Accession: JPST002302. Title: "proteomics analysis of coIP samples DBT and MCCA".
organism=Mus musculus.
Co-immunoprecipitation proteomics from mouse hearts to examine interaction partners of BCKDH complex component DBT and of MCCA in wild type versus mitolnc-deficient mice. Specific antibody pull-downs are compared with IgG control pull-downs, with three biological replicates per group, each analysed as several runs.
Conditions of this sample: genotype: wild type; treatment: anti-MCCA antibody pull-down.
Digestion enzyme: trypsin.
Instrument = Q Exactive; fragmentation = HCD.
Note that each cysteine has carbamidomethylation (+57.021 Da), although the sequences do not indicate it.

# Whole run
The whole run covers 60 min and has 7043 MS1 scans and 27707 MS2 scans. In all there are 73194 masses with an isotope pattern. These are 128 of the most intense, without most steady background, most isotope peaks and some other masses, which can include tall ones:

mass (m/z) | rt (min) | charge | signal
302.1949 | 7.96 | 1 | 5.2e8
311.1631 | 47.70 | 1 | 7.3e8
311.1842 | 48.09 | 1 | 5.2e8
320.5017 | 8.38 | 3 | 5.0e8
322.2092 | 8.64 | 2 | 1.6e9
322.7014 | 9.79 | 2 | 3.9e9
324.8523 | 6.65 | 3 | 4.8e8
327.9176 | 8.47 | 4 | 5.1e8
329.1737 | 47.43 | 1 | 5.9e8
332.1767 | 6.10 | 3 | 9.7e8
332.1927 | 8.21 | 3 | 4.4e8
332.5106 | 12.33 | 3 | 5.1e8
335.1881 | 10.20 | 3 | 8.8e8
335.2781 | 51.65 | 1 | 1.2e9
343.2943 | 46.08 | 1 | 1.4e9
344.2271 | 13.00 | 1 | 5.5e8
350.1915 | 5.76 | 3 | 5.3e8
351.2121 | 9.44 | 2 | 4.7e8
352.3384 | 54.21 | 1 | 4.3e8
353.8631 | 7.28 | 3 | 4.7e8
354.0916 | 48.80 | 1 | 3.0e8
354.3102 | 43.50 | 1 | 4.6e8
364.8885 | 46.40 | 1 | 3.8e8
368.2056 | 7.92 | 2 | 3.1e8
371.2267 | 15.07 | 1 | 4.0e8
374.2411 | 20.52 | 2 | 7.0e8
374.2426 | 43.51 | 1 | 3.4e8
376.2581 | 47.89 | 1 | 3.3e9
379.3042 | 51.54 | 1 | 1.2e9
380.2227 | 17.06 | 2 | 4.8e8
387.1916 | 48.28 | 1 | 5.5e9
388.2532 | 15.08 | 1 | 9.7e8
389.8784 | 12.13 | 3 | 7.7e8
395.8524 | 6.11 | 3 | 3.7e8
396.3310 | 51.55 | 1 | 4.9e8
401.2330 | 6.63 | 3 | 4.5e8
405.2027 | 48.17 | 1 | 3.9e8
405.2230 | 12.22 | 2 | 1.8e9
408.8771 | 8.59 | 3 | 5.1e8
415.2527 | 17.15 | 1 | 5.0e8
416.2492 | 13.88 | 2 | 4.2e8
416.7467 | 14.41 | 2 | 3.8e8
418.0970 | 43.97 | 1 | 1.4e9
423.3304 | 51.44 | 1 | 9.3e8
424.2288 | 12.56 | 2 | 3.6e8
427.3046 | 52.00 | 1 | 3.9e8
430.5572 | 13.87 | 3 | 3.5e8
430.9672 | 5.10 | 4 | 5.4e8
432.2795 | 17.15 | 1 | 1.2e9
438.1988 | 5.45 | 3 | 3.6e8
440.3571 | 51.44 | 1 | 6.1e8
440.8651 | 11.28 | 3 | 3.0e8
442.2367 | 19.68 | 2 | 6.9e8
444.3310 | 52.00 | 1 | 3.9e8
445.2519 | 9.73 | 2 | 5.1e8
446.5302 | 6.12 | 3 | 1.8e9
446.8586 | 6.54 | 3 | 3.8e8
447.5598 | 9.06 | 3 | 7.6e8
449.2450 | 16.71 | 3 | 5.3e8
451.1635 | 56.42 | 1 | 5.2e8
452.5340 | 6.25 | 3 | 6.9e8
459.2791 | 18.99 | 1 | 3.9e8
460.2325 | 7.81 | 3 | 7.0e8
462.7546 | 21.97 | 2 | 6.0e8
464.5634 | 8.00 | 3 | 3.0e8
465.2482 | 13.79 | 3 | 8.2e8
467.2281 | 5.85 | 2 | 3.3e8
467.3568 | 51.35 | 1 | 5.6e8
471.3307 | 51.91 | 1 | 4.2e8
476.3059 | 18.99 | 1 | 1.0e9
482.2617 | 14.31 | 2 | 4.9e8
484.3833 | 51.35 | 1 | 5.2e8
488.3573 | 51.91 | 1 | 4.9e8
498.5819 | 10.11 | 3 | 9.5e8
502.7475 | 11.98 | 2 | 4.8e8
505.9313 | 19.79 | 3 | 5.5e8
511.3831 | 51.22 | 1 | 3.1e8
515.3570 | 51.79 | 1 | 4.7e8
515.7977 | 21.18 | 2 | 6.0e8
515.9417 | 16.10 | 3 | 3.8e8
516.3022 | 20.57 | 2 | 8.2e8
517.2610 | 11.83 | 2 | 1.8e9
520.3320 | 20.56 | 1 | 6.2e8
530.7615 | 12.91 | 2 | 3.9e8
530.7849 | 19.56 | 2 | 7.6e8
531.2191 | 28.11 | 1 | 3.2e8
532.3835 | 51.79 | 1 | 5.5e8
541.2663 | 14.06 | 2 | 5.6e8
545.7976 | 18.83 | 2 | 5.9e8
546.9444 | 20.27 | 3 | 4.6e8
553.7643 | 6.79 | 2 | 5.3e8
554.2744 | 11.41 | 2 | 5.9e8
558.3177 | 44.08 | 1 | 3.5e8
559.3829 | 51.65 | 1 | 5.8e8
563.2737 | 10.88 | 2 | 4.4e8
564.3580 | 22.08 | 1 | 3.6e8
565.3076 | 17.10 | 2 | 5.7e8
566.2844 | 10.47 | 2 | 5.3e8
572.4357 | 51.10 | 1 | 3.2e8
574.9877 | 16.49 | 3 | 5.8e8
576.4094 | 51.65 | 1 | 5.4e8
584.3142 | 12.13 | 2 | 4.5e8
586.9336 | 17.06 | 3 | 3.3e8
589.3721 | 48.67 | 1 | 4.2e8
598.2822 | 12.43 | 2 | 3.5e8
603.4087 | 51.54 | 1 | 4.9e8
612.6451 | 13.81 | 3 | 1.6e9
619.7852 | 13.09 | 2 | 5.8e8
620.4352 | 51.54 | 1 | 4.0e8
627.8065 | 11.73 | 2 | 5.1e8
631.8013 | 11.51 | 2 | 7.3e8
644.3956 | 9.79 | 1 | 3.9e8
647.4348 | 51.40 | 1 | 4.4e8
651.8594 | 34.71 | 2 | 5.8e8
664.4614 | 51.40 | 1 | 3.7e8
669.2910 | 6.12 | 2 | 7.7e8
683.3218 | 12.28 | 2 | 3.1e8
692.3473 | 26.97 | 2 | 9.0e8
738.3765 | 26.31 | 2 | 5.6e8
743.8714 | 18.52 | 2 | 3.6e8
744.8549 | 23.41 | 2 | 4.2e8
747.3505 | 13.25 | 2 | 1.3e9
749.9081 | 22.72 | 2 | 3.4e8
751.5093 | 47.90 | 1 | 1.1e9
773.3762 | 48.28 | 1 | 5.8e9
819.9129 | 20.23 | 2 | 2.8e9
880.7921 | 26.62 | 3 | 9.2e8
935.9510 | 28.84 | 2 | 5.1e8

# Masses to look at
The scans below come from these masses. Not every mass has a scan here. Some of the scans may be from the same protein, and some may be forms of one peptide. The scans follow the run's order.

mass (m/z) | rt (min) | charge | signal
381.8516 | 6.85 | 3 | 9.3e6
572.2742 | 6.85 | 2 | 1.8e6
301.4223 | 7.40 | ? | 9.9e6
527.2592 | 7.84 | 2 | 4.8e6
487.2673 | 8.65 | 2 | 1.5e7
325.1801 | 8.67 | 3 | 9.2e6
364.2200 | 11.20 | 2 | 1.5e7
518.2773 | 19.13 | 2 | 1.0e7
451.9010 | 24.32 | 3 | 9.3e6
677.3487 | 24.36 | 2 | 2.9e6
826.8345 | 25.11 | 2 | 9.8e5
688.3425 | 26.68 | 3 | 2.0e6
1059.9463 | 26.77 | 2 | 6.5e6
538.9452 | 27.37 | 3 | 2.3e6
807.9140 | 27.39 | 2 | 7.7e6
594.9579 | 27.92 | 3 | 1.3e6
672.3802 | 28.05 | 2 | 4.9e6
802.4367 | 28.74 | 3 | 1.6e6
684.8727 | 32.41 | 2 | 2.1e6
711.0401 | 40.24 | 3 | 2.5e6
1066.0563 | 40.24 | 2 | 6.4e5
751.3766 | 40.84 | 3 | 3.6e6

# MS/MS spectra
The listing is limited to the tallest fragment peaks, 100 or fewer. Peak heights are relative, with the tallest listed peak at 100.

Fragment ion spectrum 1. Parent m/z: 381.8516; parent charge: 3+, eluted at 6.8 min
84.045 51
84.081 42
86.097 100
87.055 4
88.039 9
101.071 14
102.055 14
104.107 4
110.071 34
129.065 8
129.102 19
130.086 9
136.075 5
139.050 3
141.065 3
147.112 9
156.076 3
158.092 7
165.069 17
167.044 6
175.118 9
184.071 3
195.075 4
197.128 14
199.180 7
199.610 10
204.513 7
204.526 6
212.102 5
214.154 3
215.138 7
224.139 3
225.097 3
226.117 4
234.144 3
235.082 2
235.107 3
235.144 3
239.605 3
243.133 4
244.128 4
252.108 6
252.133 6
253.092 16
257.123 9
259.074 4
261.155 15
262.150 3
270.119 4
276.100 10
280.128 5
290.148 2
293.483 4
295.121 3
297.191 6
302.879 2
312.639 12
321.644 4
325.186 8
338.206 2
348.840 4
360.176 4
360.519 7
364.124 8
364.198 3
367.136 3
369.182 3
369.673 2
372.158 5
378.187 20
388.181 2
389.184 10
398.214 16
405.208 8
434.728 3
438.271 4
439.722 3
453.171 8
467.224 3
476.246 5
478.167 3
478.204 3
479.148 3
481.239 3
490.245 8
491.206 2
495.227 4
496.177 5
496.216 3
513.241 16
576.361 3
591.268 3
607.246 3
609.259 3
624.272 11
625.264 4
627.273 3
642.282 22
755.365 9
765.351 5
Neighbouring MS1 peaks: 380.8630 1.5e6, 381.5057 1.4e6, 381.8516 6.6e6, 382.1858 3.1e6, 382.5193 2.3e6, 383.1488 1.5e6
Peaks accounted for: {"147.112": "y1", "261.155": "y2", "398.214": "y3", "199.610": "y3²⁺", "513.241": "y4", "257.123": "y4²⁺", "642.282": "y5", "321.644": "y5²⁺", "755.365": "y6", "378.187": "y6²⁺", "434.728": "y7²⁺", "276.100": "b2", "389.184": "b3", "129.102": "y1-H2O", "130.086": "y1-NH3", "244.128": "y2-NH3", "495.227": "y4-H2O", "496.216": "y4-NH3", "624.272": "y5-H2O", "312.639": "y5-H2O²⁺", "369.182": "y6-H2O²⁺", "369.673": "y6-NH3²⁺", "490.245": "y8-NH3²⁺", "212.102": "b2-CH4SO", "259.074": "b2-NH3", "325.186": "b3-CH4SO", "372.158": "b3-NH3", "438.271": "b4-CH4SO", "360.519": "p-CH4SO³⁺", "215.138": "int LE-CO", "225.097": "int DH-CO", "243.133": "int LE", "252.108": "int HN", "253.092": "int DH", "367.136": "int DHN", "496.177": "int EDHN", "84.045": "Imm-E-H2O", "84.081": "Imm-K-NH3", "86.097": "Imm-L/I", "87.055": "Imm-N", "88.039": "Imm-D", "101.071": "Imm-Q", "102.055": "Imm-E", "110.071": "Imm-H"}
Match: M[+15.9949]QILEDHNK - 99%

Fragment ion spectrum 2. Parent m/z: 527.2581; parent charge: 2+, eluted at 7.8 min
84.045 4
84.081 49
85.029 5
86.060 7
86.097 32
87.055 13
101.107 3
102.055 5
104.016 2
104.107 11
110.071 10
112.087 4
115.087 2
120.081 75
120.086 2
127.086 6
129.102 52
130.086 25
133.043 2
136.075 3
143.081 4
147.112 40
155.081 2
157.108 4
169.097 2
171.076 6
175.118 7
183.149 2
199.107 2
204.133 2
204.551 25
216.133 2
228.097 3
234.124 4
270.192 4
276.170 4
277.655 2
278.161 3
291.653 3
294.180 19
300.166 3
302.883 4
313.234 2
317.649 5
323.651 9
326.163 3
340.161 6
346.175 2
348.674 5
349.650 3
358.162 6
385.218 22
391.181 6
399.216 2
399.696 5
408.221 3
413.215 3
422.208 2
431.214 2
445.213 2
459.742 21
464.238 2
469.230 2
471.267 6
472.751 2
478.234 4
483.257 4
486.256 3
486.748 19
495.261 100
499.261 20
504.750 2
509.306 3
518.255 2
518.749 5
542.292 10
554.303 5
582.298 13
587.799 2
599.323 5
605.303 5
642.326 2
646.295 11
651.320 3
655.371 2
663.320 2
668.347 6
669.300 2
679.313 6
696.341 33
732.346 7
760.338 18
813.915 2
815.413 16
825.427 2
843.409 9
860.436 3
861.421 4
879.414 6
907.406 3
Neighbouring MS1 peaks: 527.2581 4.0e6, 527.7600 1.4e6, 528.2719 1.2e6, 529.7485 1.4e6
Peaks accounted for: {"147.112": "y1", "294.180": "y2", "408.221": "y3", "669.300": "y5", "270.192": "b2", "385.218": "b3", "499.261": "b4", "646.295": "b5", "323.651": "b5²⁺", "760.338": "b6", "907.406": "b7", "129.102": "y1-H2O", "130.086": "y1-NH3", "276.170": "y2-H2O", "605.303": "y5-CH4SO", "582.298": "b5-CH4SO", "696.341": "b6-CH4SO", "843.409": "b7-CH4SO", "471.267": "a4", "732.346": "a6", "879.414": "a7", "495.261": "p-CH4SO²⁺", "518.255": "p-H2O²⁺", "518.749": "p-NH3²⁺", "84.081": "Imm-K-NH3", "86.097": "Imm-L/I", "87.055": "Imm-N", "101.107": "Imm-K", "112.087": "Imm-R-NH3", "120.081": "Imm-F"}
Match: RLDNM[+15.9949]NFK - 99%

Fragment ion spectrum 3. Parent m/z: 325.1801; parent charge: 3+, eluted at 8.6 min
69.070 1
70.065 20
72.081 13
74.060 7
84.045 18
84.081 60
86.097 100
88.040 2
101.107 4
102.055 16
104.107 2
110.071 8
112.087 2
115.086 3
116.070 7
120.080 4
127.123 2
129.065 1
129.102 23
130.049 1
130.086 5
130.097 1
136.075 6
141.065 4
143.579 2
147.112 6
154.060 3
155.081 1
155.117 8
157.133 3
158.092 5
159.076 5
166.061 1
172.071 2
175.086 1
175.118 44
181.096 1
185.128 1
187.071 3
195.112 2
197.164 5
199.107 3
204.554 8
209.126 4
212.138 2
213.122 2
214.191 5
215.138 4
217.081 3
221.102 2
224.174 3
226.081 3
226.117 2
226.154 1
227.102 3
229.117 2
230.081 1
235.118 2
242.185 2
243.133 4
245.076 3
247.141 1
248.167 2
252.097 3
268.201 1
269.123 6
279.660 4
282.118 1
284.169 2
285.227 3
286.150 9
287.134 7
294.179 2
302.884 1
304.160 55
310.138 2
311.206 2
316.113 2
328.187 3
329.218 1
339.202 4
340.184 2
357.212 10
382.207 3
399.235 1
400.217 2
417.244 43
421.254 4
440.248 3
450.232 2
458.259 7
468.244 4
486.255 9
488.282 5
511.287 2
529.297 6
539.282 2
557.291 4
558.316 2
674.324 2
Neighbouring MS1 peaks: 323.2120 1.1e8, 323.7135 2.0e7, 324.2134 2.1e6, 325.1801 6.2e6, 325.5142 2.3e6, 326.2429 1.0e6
Peaks accounted for: {"175.118": "y1", "304.160": "y2", "417.244": "y3", "209.126": "y3²⁺", "488.282": "y4", "242.185": "b2", "357.212": "b3", "486.255": "b4", "557.291": "b5", "158.092": "y1-NH3", "286.150": "y2-H2O", "287.134": "y2-NH3", "143.579": "y2-H2O²⁺", "399.235": "y3-H2O", "224.174": "b2-H2O", "339.202": "b3-H2O", "340.184": "b3-NH3", "468.244": "b4-H2O", "235.118": "b4-NH3²⁺", "539.282": "b5-H2O", "101.107": "a1", "214.191": "a2", "329.218": "a3", "458.259": "a4", "529.297": "a5", "157.133": "int AL-CO", "185.128": "int AL", "215.138": "int LE-CO", "217.081": "int DE-CO", "229.117": "int ID", "243.133": "int LE", "245.076": "int DE", "316.113": "int DEA", "84.045": "Imm-E-H2O", "84.081": "Imm-K-NH3", "86.097": "Imm-L/I", "88.040": "Imm-D", "102.055": "Imm-E", "112.087": "Imm-R-NH3"}
Match: KIDEALER - 99%

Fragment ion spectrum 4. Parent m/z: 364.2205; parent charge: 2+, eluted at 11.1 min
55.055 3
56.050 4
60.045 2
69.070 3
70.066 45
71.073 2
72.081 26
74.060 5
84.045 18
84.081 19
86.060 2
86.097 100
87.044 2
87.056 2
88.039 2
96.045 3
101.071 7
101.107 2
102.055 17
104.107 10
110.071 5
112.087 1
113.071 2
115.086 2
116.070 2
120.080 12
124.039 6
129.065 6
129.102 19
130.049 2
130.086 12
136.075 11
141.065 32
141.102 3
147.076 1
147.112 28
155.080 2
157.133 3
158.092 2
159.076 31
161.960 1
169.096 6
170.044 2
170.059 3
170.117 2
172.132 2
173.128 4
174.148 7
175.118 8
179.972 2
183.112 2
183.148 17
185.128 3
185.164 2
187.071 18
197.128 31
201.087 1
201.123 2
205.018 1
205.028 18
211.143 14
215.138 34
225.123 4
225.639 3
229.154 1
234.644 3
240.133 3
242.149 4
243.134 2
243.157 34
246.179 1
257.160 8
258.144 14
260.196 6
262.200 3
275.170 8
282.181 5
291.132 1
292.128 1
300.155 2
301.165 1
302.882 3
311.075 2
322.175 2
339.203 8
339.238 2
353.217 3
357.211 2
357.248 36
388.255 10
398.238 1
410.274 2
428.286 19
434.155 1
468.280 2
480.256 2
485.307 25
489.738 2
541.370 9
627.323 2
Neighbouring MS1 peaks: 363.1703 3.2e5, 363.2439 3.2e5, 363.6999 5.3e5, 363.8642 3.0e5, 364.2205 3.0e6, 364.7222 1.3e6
Peaks accounted for: {"147.112": "y1", "260.196": "y2", "357.248": "y3", "428.286": "y4", "541.370": "y5", "187.071": "b2", "300.155": "b3", "129.102": "y1-H2O", "130.086": "y1-NH3", "339.238": "y3-H2O", "410.274": "y4-H2O", "159.076": "a2", "282.181": "int IAP", "70.066": "Imm-P", "84.045": "Imm-E-H2O", "84.081": "Imm-K-NH3", "86.097": "Imm-L/I", "101.107": "Imm-K", "102.055": "Imm-E"}
Match: GEIAPLK - 95%

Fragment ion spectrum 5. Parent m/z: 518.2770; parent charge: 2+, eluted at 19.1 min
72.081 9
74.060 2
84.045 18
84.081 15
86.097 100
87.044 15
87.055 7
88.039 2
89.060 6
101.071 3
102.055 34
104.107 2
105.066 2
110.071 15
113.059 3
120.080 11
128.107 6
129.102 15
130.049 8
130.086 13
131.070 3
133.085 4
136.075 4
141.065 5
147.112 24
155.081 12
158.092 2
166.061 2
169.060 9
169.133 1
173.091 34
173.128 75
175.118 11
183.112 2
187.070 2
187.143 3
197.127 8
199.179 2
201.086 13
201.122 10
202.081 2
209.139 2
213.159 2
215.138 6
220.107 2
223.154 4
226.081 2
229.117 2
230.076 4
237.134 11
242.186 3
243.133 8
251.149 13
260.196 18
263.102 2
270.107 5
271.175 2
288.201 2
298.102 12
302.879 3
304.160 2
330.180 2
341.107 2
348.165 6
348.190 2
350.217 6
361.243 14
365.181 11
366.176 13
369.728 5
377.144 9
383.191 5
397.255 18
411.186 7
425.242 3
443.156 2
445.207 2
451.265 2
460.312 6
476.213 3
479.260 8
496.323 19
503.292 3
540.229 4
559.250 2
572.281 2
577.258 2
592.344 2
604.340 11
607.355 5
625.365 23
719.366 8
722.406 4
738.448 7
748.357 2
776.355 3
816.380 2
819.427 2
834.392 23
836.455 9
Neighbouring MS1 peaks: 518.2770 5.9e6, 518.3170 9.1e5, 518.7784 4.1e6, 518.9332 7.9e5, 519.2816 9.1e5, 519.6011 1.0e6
Peaks accounted for: {"147.112": "y1", "260.196": "y2", "397.255": "y3", "496.323": "y4", "625.365": "y5", "738.448": "y6", "369.728": "y6²⁺", "169.060": "b2", "298.102": "b3", "411.186": "b4", "540.229": "b5", "776.355": "b7", "129.102": "y1-H2O", "130.086": "y1-NH3", "242.186": "y2-H2O", "607.355": "y5-H2O", "425.242": "y7-H2O²⁺", "84.045": "a1", "141.065": "a2", "270.107": "a3", "383.191": "a4", "748.357": "a7", "348.165": "int EVH-H2O", "350.217": "int VHL", "366.176": "int EVH", "479.260": "int LEVH", "72.081": "Imm-V", "84.081": "Imm-K-NH3", "86.097": "Imm-L/I", "101.071": "Imm-Q", "102.055": "Imm-E", "110.071": "Imm-H"}
Match: [-17.0265]-QGELEVHLK - 99%

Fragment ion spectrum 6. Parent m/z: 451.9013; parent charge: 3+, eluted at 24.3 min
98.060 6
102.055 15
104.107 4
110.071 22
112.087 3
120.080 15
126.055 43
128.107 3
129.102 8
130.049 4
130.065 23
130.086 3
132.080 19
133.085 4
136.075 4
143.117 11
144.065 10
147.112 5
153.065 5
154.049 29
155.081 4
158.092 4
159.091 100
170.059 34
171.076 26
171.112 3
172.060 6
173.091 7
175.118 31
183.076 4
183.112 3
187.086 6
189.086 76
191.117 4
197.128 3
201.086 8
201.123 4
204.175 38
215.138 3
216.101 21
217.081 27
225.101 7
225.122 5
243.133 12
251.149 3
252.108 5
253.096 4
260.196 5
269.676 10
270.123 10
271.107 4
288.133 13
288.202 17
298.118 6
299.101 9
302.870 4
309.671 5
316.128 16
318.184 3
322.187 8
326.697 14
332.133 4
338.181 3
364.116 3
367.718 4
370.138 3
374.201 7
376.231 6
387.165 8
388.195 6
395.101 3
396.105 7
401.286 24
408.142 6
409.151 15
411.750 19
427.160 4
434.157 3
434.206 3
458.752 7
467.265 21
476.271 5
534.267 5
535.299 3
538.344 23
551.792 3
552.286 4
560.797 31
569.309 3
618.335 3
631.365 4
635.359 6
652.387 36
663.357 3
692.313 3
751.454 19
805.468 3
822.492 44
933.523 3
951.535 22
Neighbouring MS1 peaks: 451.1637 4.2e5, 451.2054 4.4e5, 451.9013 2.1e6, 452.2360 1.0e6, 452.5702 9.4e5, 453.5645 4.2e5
Peaks accounted for: {"175.118": "y1", "288.202": "y2", "401.286": "y3", "538.344": "y4", "269.676": "y4²⁺", "652.387": "y5", "326.697": "y5²⁺", "751.454": "y6", "376.231": "y6²⁺", "822.492": "y7", "411.750": "y7²⁺", "951.535": "y8", "476.271": "y8²⁺", "569.309": "y9²⁺", "217.081": "b2", "158.092": "y1-NH3", "635.359": "y5-NH3", "318.184": "y5-NH3²⁺", "367.718": "y6-NH3²⁺", "805.468": "y7-NH3", "933.523": "y8-H2O", "467.265": "y8-H2O²⁺", "560.797": "y9-NH3²⁺", "189.086": "a2", "143.117": "int AV-CO", "171.112": "int AV", "173.091": "int EA-CO", "183.076": "int EA-H2O", "201.086": "int EA", "251.149": "int HL", "252.108": "int NH", "288.133": "int EW-CO", "298.118": "int EW-H2O", "316.128": "int EW", "387.165": "int WEA", "102.055": "Imm-E", "110.071": "Imm-H", "112.087": "Imm-R-NH3", "159.091": "Imm-W"}
Match: SEWEAVNHLLR - 99%

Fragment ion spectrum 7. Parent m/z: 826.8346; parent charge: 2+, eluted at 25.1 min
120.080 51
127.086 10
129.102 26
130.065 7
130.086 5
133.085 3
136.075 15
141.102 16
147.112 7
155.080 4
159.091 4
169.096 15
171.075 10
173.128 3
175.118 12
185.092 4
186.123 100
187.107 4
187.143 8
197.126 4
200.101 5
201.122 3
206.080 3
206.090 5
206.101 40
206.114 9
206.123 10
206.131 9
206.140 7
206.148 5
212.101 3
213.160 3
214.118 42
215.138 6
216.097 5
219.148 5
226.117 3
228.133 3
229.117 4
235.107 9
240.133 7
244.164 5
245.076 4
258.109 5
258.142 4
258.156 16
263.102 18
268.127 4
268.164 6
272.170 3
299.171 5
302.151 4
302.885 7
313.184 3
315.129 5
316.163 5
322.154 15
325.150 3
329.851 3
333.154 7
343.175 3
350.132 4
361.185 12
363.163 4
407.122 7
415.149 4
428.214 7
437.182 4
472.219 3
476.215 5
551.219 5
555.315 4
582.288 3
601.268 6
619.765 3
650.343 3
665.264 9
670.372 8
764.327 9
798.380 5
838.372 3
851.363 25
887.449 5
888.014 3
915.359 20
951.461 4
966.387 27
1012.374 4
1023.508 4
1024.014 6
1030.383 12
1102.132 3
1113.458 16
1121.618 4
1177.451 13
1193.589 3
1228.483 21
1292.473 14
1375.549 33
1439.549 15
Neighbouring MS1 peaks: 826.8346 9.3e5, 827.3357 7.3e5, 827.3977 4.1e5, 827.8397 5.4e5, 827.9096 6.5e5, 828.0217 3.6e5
Peaks accounted for: {"175.118": "y1", "322.154": "y2", "437.182": "y3", "551.219": "y4", "665.264": "y5", "915.359": "y7", "1030.383": "y8", "1177.451": "y9", "1292.473": "y10", "1439.549": "y11", "214.118": "b2", "361.185": "b3", "476.215": "b4", "258.156": "y2-CH4SO", "601.268": "y5-CH4SO", "764.327": "y6-CH4SO", "851.363": "y7-CH4SO", "966.387": "y8-CH4SO", "1012.374": "y8-H2O", "1113.458": "y9-CH4SO", "1228.483": "y10-CH4SO", "1375.549": "y11-CH4SO", "343.175": "b3-H2O", "186.123": "a2", "350.132": "int FDS", "120.080": "Imm-F", "136.075": "Imm-Y"}
Match: NVFDFDSYNNDM[+15.9949]R - 99%

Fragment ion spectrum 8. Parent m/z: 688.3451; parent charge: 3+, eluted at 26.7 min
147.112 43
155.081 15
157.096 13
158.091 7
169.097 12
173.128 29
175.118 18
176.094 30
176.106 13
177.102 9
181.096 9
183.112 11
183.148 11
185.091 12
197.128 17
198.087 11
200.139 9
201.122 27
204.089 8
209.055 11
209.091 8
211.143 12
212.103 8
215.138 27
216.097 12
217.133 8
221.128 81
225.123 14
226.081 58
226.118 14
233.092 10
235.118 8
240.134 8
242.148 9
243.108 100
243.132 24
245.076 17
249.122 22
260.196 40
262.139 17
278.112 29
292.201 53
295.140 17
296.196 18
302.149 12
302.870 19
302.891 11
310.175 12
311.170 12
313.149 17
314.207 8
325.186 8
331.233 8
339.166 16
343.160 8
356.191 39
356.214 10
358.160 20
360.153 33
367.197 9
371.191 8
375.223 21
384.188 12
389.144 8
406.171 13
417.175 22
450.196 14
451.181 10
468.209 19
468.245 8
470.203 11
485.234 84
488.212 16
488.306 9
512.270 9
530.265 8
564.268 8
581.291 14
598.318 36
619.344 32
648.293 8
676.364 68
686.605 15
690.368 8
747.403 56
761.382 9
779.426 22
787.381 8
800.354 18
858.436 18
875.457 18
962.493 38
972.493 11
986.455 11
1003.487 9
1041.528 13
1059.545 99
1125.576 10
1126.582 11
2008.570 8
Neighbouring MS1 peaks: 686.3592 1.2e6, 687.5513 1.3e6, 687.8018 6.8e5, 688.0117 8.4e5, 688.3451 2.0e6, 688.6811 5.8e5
Peaks accounted for: {"147.112": "y1", "260.196": "y2", "375.223": "y3", "619.344": "y5", "310.175": "y5²⁺", "676.364": "y6", "747.403": "y7", "875.457": "y8", "962.493": "y9", "1059.545": "y10", "243.108": "b2", "356.191": "b3", "485.234": "b4", "598.318": "b5", "761.382": "b6", "1003.487": "b8", "858.436": "y8-NH3", "1041.528": "y10-H2O", "226.081": "b2-NH3", "339.166": "b3-NH3", "468.209": "b4-NH3", "581.291": "b5-NH3", "986.455": "b8-NH3", "155.081": "int GP", "157.096": "int PS-CO", "185.091": "int PS", "198.087": "int SQ-H2O", "215.138": "int LE-CO", "216.097": "int SQ", "225.123": "int LE-H2O", "226.118": "int QP", "242.148": "int QL", "243.132": "int LE", "278.112": "int YN", "295.140": "int QPS-H2O", "302.149": "int GPF", "313.149": "int QPS", "360.153": "int PFD", "371.191": "int QLE", "384.188": "int PSQA", "406.171": "int YNQ", "417.175": "int GPFD"}
Match: NQLEIYNQPSQAGPFDIK picked at isotope +1 - 99%

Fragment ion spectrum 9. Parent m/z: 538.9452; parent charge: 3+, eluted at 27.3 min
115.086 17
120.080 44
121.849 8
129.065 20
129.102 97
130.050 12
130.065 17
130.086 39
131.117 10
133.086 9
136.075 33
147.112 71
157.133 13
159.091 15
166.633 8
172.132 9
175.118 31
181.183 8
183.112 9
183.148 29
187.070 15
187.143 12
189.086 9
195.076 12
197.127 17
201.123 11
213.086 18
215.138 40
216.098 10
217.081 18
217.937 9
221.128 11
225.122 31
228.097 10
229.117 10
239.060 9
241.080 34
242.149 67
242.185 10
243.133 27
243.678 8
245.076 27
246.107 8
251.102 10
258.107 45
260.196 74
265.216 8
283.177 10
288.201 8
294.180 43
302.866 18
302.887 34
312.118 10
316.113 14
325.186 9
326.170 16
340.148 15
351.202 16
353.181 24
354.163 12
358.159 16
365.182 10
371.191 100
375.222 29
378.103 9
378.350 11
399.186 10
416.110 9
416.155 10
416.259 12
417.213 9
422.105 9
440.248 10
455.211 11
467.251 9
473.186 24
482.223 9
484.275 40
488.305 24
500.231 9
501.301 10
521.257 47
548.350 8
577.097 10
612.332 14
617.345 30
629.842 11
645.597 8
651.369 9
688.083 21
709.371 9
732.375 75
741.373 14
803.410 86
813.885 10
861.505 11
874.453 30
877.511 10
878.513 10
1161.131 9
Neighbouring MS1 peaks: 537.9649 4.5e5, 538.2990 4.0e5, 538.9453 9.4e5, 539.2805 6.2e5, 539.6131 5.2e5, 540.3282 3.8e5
Peaks accounted for: {"147.112": "y1", "260.196": "y2", "375.222": "y3", "488.305": "y4", "617.345": "y5", "732.375": "y6", "803.410": "y7", "874.453": "y8", "242.149": "b2", "371.191": "b3", "484.275": "b4", "612.332": "b5", "741.373": "b6", "129.102": "y1-H2O", "130.086": "y1-NH3", "242.185": "y2-H2O", "225.122": "b2-NH3", "353.181": "b3-H2O", "354.163": "b3-NH3", "467.251": "b4-NH3", "258.107": "int AAD", "316.113": "int ADE", "340.148": "int DEL-H2O", "358.159": "int DEL", "473.186": "int DELD", "500.231": "int ELQE"}
Match: LQELQEAADELDLK - 99%

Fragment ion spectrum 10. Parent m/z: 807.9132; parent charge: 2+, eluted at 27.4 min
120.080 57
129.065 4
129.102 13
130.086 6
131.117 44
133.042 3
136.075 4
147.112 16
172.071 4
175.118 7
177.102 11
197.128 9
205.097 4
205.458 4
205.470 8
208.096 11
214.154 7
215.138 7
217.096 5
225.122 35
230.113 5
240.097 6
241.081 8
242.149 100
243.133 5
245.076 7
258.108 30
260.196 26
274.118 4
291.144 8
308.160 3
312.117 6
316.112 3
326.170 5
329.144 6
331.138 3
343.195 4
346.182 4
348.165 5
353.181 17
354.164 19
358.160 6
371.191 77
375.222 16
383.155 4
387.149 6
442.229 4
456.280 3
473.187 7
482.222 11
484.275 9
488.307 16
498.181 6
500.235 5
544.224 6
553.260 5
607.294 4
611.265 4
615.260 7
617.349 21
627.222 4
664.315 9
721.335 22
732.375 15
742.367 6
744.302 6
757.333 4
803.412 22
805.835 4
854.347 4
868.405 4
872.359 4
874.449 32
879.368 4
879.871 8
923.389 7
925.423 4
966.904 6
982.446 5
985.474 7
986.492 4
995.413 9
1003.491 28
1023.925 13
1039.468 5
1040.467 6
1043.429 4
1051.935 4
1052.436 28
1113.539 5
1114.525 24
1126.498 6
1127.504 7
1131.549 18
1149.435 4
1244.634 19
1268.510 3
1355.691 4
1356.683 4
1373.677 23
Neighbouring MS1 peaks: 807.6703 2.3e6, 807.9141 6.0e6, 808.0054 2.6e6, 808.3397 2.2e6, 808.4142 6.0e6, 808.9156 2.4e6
The same neutral mass as scan 9, at another charge and at about the same time. The peaks in common include scan 9's y1, y2, y3, y4, y5, y6, y7 and y8.
Peaks accounted for: {"147.112": "y1", "260.196": "y2", "375.222": "y3", "488.307": "y4", "617.349": "y5", "732.375": "y6", "803.412": "y7", "874.449": "y8", "1003.491": "y9", "1131.549": "y10", "1244.634": "y11", "1373.677": "y12", "242.149": "b2", "371.191": "b3", "484.275": "b4", "129.102": "y1-H2O", "130.086": "y1-NH3", "985.474": "y9-H2O", "1113.539": "y10-H2O", "1114.525": "y10-NH3", "742.367": "y13-H2O²⁺", "225.122": "b2-NH3", "353.181": "b3-H2O", "354.164": "b3-NH3", "214.154": "a2", "343.195": "a3", "456.280": "a4", "215.138": "int EL-CO", "230.113": "int QE-CO", "240.097": "int QE-H2O", "243.133": "int EL", "245.076": "int DE", "258.108": "int QE", "316.112": "int ADE", "329.144": "int QEA", "358.160": "int DEL", "387.149": "int EAAD", "442.229": "int LQEA", "473.187": "int DELD", "500.235": "int ELQE"}
Match: LQELQEAADELDLK - 99%

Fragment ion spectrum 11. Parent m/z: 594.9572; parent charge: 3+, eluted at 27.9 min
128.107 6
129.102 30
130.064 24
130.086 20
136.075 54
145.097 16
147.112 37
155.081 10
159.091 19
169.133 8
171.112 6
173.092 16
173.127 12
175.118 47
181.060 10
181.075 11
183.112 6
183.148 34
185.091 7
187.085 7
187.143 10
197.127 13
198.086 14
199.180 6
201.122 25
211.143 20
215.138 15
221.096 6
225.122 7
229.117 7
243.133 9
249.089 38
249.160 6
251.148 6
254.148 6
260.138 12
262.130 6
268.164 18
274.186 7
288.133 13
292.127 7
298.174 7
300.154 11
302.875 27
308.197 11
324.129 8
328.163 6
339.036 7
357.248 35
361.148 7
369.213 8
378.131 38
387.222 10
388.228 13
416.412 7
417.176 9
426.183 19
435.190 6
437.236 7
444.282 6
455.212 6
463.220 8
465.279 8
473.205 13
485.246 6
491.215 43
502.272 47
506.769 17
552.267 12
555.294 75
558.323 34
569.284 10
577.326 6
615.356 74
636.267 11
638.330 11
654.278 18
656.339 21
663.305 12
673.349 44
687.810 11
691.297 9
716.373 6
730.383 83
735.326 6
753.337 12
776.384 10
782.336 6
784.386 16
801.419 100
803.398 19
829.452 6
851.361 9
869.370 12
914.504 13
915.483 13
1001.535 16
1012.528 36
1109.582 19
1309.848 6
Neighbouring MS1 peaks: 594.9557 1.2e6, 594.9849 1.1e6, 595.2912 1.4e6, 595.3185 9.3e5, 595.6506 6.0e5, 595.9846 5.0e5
Peaks accounted for: {"175.118": "y1", "274.186": "y2", "388.228": "y3", "502.272": "y4", "615.356": "y5", "730.383": "y6", "801.419": "y7", "914.504": "y8", "1001.535": "y9", "249.089": "b2", "378.131": "b3", "491.215": "b4", "654.278": "b5", "782.336": "b6", "869.370": "b7", "485.246": "y4-NH3", "784.386": "y7-NH3", "185.091": "b2-CH4SO", "473.205": "b4-H2O", "636.267": "b5-H2O", "851.361": "b7-H2O", "221.096": "a2", "463.220": "a4", "300.154": "int LAD", "136.075": "Imm-Y"}
Match: M[+15.9949]TELYQSLADLNNVR - 99%

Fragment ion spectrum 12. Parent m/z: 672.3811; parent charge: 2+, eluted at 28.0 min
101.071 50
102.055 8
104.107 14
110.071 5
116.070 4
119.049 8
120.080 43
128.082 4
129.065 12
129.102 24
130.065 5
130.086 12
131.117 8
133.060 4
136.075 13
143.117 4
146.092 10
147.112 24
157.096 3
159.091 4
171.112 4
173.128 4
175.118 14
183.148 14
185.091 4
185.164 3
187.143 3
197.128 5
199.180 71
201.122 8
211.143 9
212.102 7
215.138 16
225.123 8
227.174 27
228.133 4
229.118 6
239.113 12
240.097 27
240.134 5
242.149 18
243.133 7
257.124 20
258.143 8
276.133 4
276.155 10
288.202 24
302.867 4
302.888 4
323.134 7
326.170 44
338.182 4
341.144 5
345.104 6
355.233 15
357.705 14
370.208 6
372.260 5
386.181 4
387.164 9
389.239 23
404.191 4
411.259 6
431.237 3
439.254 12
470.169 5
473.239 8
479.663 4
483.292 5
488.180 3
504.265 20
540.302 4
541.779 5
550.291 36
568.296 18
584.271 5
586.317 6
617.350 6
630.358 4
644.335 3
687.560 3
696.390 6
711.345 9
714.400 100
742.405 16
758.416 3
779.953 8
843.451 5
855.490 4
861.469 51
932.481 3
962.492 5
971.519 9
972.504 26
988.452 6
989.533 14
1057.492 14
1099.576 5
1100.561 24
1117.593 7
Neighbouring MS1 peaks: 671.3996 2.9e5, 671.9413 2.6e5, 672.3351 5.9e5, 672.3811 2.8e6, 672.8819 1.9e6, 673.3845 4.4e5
Peaks accounted for: {"147.112": "y1", "276.155": "y2", "389.239": "y3", "504.265": "y4", "617.350": "y5", "714.400": "y6", "357.705": "y6²⁺", "861.469": "y7", "431.237": "y7²⁺", "989.533": "y8", "1117.593": "y9", "227.174": "b2", "355.233": "b3", "483.292": "b4", "630.358": "b5", "129.102": "y1-H2O", "130.086": "y1-NH3", "258.143": "y2-H2O", "696.390": "y6-H2O", "843.451": "y7-H2O", "971.519": "y8-H2O", "972.504": "y8-NH3", "1099.576": "y9-H2O", "1100.561": "y9-NH3", "550.291": "y9-H2O²⁺", "199.180": "a2", "183.148": "int PL-CO", "201.122": "int LD-CO", "211.143": "int PL", "215.138": "int LE-CO", "225.123": "int LE-H2O", "229.118": "int LD", "242.149": "int LQ", "243.133": "int LE", "257.124": "int QQ", "276.133": "int QF", "326.170": "int PLD", "370.208": "int LQQ", "404.191": "int QQF", "439.254": "int PLDL", "473.239": "int FPLD", "568.296": "int PLDLE", "101.071": "Imm-Q", "102.055": "Imm-E", "120.080": "Imm-F"}
Match: LLQQFPLDLEK - 99%

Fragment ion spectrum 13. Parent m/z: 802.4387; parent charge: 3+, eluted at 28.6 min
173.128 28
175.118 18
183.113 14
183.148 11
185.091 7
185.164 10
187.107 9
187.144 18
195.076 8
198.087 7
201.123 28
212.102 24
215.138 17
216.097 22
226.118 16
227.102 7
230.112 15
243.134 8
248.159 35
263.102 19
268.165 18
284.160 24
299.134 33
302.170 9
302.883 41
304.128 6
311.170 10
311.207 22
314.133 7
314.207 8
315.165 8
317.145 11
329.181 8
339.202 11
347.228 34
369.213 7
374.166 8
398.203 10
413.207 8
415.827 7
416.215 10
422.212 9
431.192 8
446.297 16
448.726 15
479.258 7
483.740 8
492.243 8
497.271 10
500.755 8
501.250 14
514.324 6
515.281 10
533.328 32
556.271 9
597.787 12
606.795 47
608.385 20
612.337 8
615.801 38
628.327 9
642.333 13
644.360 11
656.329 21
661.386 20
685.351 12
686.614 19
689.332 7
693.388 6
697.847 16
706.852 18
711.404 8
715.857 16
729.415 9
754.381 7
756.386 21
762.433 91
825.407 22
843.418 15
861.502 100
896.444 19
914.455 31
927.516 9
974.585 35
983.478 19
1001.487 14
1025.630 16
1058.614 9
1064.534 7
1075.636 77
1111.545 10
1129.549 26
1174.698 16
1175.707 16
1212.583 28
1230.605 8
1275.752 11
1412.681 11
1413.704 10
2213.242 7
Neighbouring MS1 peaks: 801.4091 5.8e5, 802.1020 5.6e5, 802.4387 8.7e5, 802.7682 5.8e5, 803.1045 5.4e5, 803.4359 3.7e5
Peaks accounted for: {"248.159": "y2", "347.228": "y3", "446.297": "y4", "533.328": "y5", "661.386": "y6", "762.433": "y7", "861.502": "y8", "974.585": "y9", "1075.636": "y10", "1174.698": "y11", "1275.752": "y12", "226.118": "b3", "339.202": "b4", "628.327": "b7", "685.351": "b8", "756.386": "b9", "843.418": "b10", "914.455": "b11", "1001.487": "b12", "1129.549": "b13", "215.138": "y4-NH3²⁺", "644.360": "y6-NH3", "1058.614": "y10-NH3", "825.407": "b10-H2O", "896.444": "b11-H2O", "983.478": "b12-H2O", "1111.545": "b13-H2O", "1212.583": "b14-H2O", "311.207": "a4", "173.128": "int LS-CO", "183.113": "int LS-H2O", "187.107": "int SV", "198.087": "int SQ-H2O", "201.123": "int LS", "212.102": "int QT-H2O", "216.097": "int SQ", "230.112": "int QT", "268.165": "int PGL", "284.160": "int LST-H2O", "299.134": "int SQT-H2O", "302.170": "int LST", "311.170": "int QTV-H2O", "314.207": "int VTL", "315.165": "int QSV", "317.145": "int SQT", "329.181": "int QTV", "374.166": "int SASQ", "416.215": "int SQTV", "1175.707": "y11+i"}
Match: APGLSTTGASASQTVTLVTQSVVTK picked at isotope +1 - 90% or PAGLSTTGASASQTVTLVTQSVVTK picked at isotope +1 - 5%

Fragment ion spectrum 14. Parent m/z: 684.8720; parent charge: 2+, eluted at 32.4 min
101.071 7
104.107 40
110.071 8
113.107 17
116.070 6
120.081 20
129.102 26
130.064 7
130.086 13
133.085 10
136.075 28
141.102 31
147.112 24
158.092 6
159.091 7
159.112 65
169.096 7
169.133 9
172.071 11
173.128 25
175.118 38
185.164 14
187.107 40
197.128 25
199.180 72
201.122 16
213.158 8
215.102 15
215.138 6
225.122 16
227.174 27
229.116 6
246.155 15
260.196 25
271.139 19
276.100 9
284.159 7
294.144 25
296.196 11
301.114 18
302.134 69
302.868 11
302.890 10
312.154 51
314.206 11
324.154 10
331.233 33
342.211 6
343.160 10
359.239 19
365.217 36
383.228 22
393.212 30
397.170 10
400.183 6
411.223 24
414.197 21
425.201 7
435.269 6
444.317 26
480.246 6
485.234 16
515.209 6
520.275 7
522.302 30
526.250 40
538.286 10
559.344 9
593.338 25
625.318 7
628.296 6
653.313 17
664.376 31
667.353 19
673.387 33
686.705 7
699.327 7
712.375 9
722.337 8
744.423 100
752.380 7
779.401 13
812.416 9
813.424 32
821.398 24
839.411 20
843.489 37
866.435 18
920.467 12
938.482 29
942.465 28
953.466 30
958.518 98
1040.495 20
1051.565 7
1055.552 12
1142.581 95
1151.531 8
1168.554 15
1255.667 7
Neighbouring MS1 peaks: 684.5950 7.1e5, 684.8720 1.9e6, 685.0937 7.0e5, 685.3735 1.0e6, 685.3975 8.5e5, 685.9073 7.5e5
Peaks accounted for: {"147.112": "y1", "260.196": "y2", "331.233": "y3", "444.317": "y4", "559.344": "y5", "673.387": "y6", "744.423": "y7", "843.489": "y8", "958.518": "y9", "225.122": "b2", "312.154": "b3", "411.223": "b4", "526.250": "b5", "625.318": "b6", "129.102": "y1-H2O", "130.086": "y1-NH3", "314.206": "y3-NH3", "294.144": "b3-H2O", "393.212": "b4-H2O", "197.128": "a2", "284.159": "a3", "383.228": "a4", "301.114": "int AND", "302.134": "int SVD", "343.160": "int NDL", "400.183": "int DVAN", "414.197": "int ANDL", "101.071": "Imm-Q"}
Match: [-17.0265]-QISVDVANDLALK - 99%
Further peaks fit a co-eluting peptide: IISLETYNLFR/2 at m/z 684.88, with y1 175.118, b2 227.174, y3 435.269, y5 712.375, y6 813.424, y7 942.465, y8 1055.552, y9 1142.581, y10 1255.667

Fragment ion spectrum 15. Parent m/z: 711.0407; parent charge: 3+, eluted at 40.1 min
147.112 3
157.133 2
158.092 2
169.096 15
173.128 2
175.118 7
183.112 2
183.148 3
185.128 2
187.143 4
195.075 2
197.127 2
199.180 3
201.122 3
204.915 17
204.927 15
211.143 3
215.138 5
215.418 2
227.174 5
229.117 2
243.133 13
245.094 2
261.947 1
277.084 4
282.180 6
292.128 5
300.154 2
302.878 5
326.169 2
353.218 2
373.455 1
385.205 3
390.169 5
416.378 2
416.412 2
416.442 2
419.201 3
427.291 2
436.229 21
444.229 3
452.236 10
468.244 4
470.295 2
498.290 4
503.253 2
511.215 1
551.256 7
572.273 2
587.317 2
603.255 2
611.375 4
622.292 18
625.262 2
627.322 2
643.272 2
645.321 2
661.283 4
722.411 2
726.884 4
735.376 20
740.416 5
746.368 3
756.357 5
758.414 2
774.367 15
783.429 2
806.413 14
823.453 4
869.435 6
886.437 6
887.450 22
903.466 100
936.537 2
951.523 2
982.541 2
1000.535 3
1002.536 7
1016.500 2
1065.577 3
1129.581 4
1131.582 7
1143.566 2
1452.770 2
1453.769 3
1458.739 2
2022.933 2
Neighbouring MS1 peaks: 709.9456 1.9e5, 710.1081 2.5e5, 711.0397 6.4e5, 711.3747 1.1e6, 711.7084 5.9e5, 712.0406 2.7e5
Peaks accounted for: {"175.118": "y1", "436.229": "y3", "551.256": "y4", "622.292": "y5", "735.376": "y6", "806.413": "y7", "903.466": "y8", "452.236": "y8²⁺", "1002.536": "y9", "1131.582": "y10", "243.133": "b2", "390.169": "b3", "661.283": "b6", "774.367": "b7", "887.450": "b8", "1000.535": "b9", "1129.581": "b10", "158.092": "y1-NH3", "419.201": "y3-NH3", "886.437": "y8-NH3", "326.169": "b3-CH4SO", "643.272": "b6-H2O", "756.357": "b7-H2O", "823.453": "b8-CH4SO", "869.435": "b8-H2O", "936.537": "b9-CH4SO", "1065.577": "b10-CH4SO", "215.138": "a2", "746.368": "a7", "157.133": "int AL-CO", "169.096": "int PA", "173.128": "int SL-CO", "183.112": "int SL-H2O", "185.128": "int AL", "197.127": "int VP", "199.180": "int LL-CO", "201.122": "int SL", "227.174": "int LL", "229.117": "int EV", "245.094": "int M[+15.9949]P", "277.084": "int EM[+15.9949]", "282.180": "int PAL", "300.154": "int LAD", "353.218": "int PALA", "385.205": "int PSSL", "427.291": "int SLLL", "468.244": "int PALAD", "498.290": "int PSSLL", "611.375": "int PSSLLL"}
Match: LEM[+15.9949]PSSLLLEVPALADFNR - 99%

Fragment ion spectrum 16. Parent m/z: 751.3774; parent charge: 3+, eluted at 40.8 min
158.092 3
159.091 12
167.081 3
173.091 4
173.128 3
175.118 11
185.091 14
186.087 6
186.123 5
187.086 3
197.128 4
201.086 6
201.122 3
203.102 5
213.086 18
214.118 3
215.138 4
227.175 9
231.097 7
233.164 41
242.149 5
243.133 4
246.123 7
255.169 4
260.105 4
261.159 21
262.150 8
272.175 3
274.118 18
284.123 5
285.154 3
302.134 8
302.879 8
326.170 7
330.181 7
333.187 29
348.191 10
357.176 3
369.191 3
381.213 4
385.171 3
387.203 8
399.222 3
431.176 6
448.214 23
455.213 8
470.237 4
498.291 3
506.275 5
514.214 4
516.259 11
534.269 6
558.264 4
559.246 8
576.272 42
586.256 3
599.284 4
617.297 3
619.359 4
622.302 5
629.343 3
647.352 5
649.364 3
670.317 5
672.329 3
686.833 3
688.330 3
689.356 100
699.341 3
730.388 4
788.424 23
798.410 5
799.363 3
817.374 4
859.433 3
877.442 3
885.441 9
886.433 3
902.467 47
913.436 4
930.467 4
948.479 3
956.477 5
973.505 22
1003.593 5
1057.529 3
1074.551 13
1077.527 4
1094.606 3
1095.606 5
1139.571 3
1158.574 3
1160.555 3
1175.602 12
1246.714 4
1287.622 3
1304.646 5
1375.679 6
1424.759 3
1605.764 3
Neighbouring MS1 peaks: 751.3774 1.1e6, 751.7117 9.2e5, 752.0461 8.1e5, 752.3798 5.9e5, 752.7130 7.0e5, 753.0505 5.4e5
Peaks accounted for: {"175.118": "y1", "262.150": "y2", "333.187": "y3", "448.214": "y4", "576.272": "y5", "689.356": "y6", "788.424": "y7", "902.467": "y8", "973.505": "y9", "1074.551": "y10", "1175.602": "y11", "1304.646": "y12", "1375.679": "y13", "1605.764": "y15", "261.159": "b2", "348.191": "b3", "534.269": "b4", "647.352": "b5", "877.442": "b7", "948.479": "b8", "1077.527": "b9", "158.092": "y1-NH3", "558.264": "y5-H2O", "559.246": "y5-NH3", "672.329": "y6-NH3", "885.441": "y8-NH3", "956.477": "y9-NH3", "1057.529": "y10-NH3", "1158.574": "y11-NH3", "1287.622": "y12-NH3", "330.181": "b3-H2O", "516.259": "b4-H2O", "629.343": "b5-H2O", "730.388": "b6-H2O", "859.433": "b7-H2O", "930.467": "b8-H2O", "1160.555": "b10-H2O", "233.164": "a2", "506.275": "a4", "619.359": "a5", "173.091": "int TA", "173.128": "int LS-CO", "185.091": "int TT-H2O", "186.087": "int AN", "186.123": "int NV-CO", "197.128": "int IT-H2O", "201.086": "int EA", "201.122": "int LS", "203.102": "int TT", "213.086": "int TE-H2O", "214.118": "int NV", "215.138": "int IT", "231.097": "int TE", "242.149": "int LQ", "246.123": "int SW-CO", "274.118": "int SW", "284.123": "int TEA-H2O", "285.154": "int ANV", "302.134": "int TEA", "357.176": "int LQD", "369.191": "int LSW-H2O", "387.203": "int LSW", "431.176": "int TEAE", "159.091": "Imm-W"}
Match: FLSWITEAETTANVLQDASR - 99%

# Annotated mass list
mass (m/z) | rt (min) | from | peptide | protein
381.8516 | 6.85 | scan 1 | M[+15.9949]QILEDHNK | Dmd (or a close relative)
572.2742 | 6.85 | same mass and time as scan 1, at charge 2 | M[+15.9949]QILEDHNK | Dmd (or a close relative)
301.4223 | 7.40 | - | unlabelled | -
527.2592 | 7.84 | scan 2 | RLDNM[+15.9949]NFK | Dmd
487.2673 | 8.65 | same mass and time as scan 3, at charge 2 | KIDEALER | Dmd
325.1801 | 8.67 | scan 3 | KIDEALER | Dmd
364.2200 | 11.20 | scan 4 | GEIAPLK | Dmd
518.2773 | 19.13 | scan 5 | [-17.0265]-QGELEVHLK | Dmd
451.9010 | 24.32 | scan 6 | SEWEAVNHLLR | Dmd
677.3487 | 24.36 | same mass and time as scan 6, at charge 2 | SEWEAVNHLLR | Dmd
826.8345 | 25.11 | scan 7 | NVFDFDSYNNDM[+15.9949]R | Vwa8
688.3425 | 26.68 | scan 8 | NQLEIYNQPSQAGPFDIK picked at isotope +1 | Dmd
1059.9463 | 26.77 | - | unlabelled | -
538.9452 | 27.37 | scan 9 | LQELQEAADELDLK | Dmd
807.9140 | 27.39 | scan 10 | LQELQEAADELDLK | Dmd
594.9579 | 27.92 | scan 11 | M[+15.9949]TELYQSLADLNNVR | Dmd
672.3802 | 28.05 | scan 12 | LLQQFPLDLEK | Dmd
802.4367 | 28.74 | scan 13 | APGLSTTGASASQTVTLVTQSVVTK picked at isotope +1 | Dmd
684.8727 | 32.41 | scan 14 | [-17.0265]-QISVDVANDLALK | Dmd
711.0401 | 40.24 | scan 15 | LEM[+15.9949]PSSLLLEVPALADFNR | Dmd
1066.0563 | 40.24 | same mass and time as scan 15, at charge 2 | LEM[+15.9949]PSSLLLEVPALADFNR | Dmd
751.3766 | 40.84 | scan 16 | FLSWITEAETTANVLQDASR | Dmd

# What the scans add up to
- Scans 1, 2, 3, 4, 5, 6, 8, 9, 10, 11, 12, 13, 14, 15 and 16: 14 peptides of Dystrophin (Dmd, P11531). These scans cover residues 2313-2321, 2342-2359, 2401-2411, 2421-2445, 2452-2470, 2627-2639, 2683-2713, 2771-2778, 2921-2942, 2976-2982, 3081-3095 and 3569-3577 of its 3678 residues. 1 of the peptides could also come from a close relative.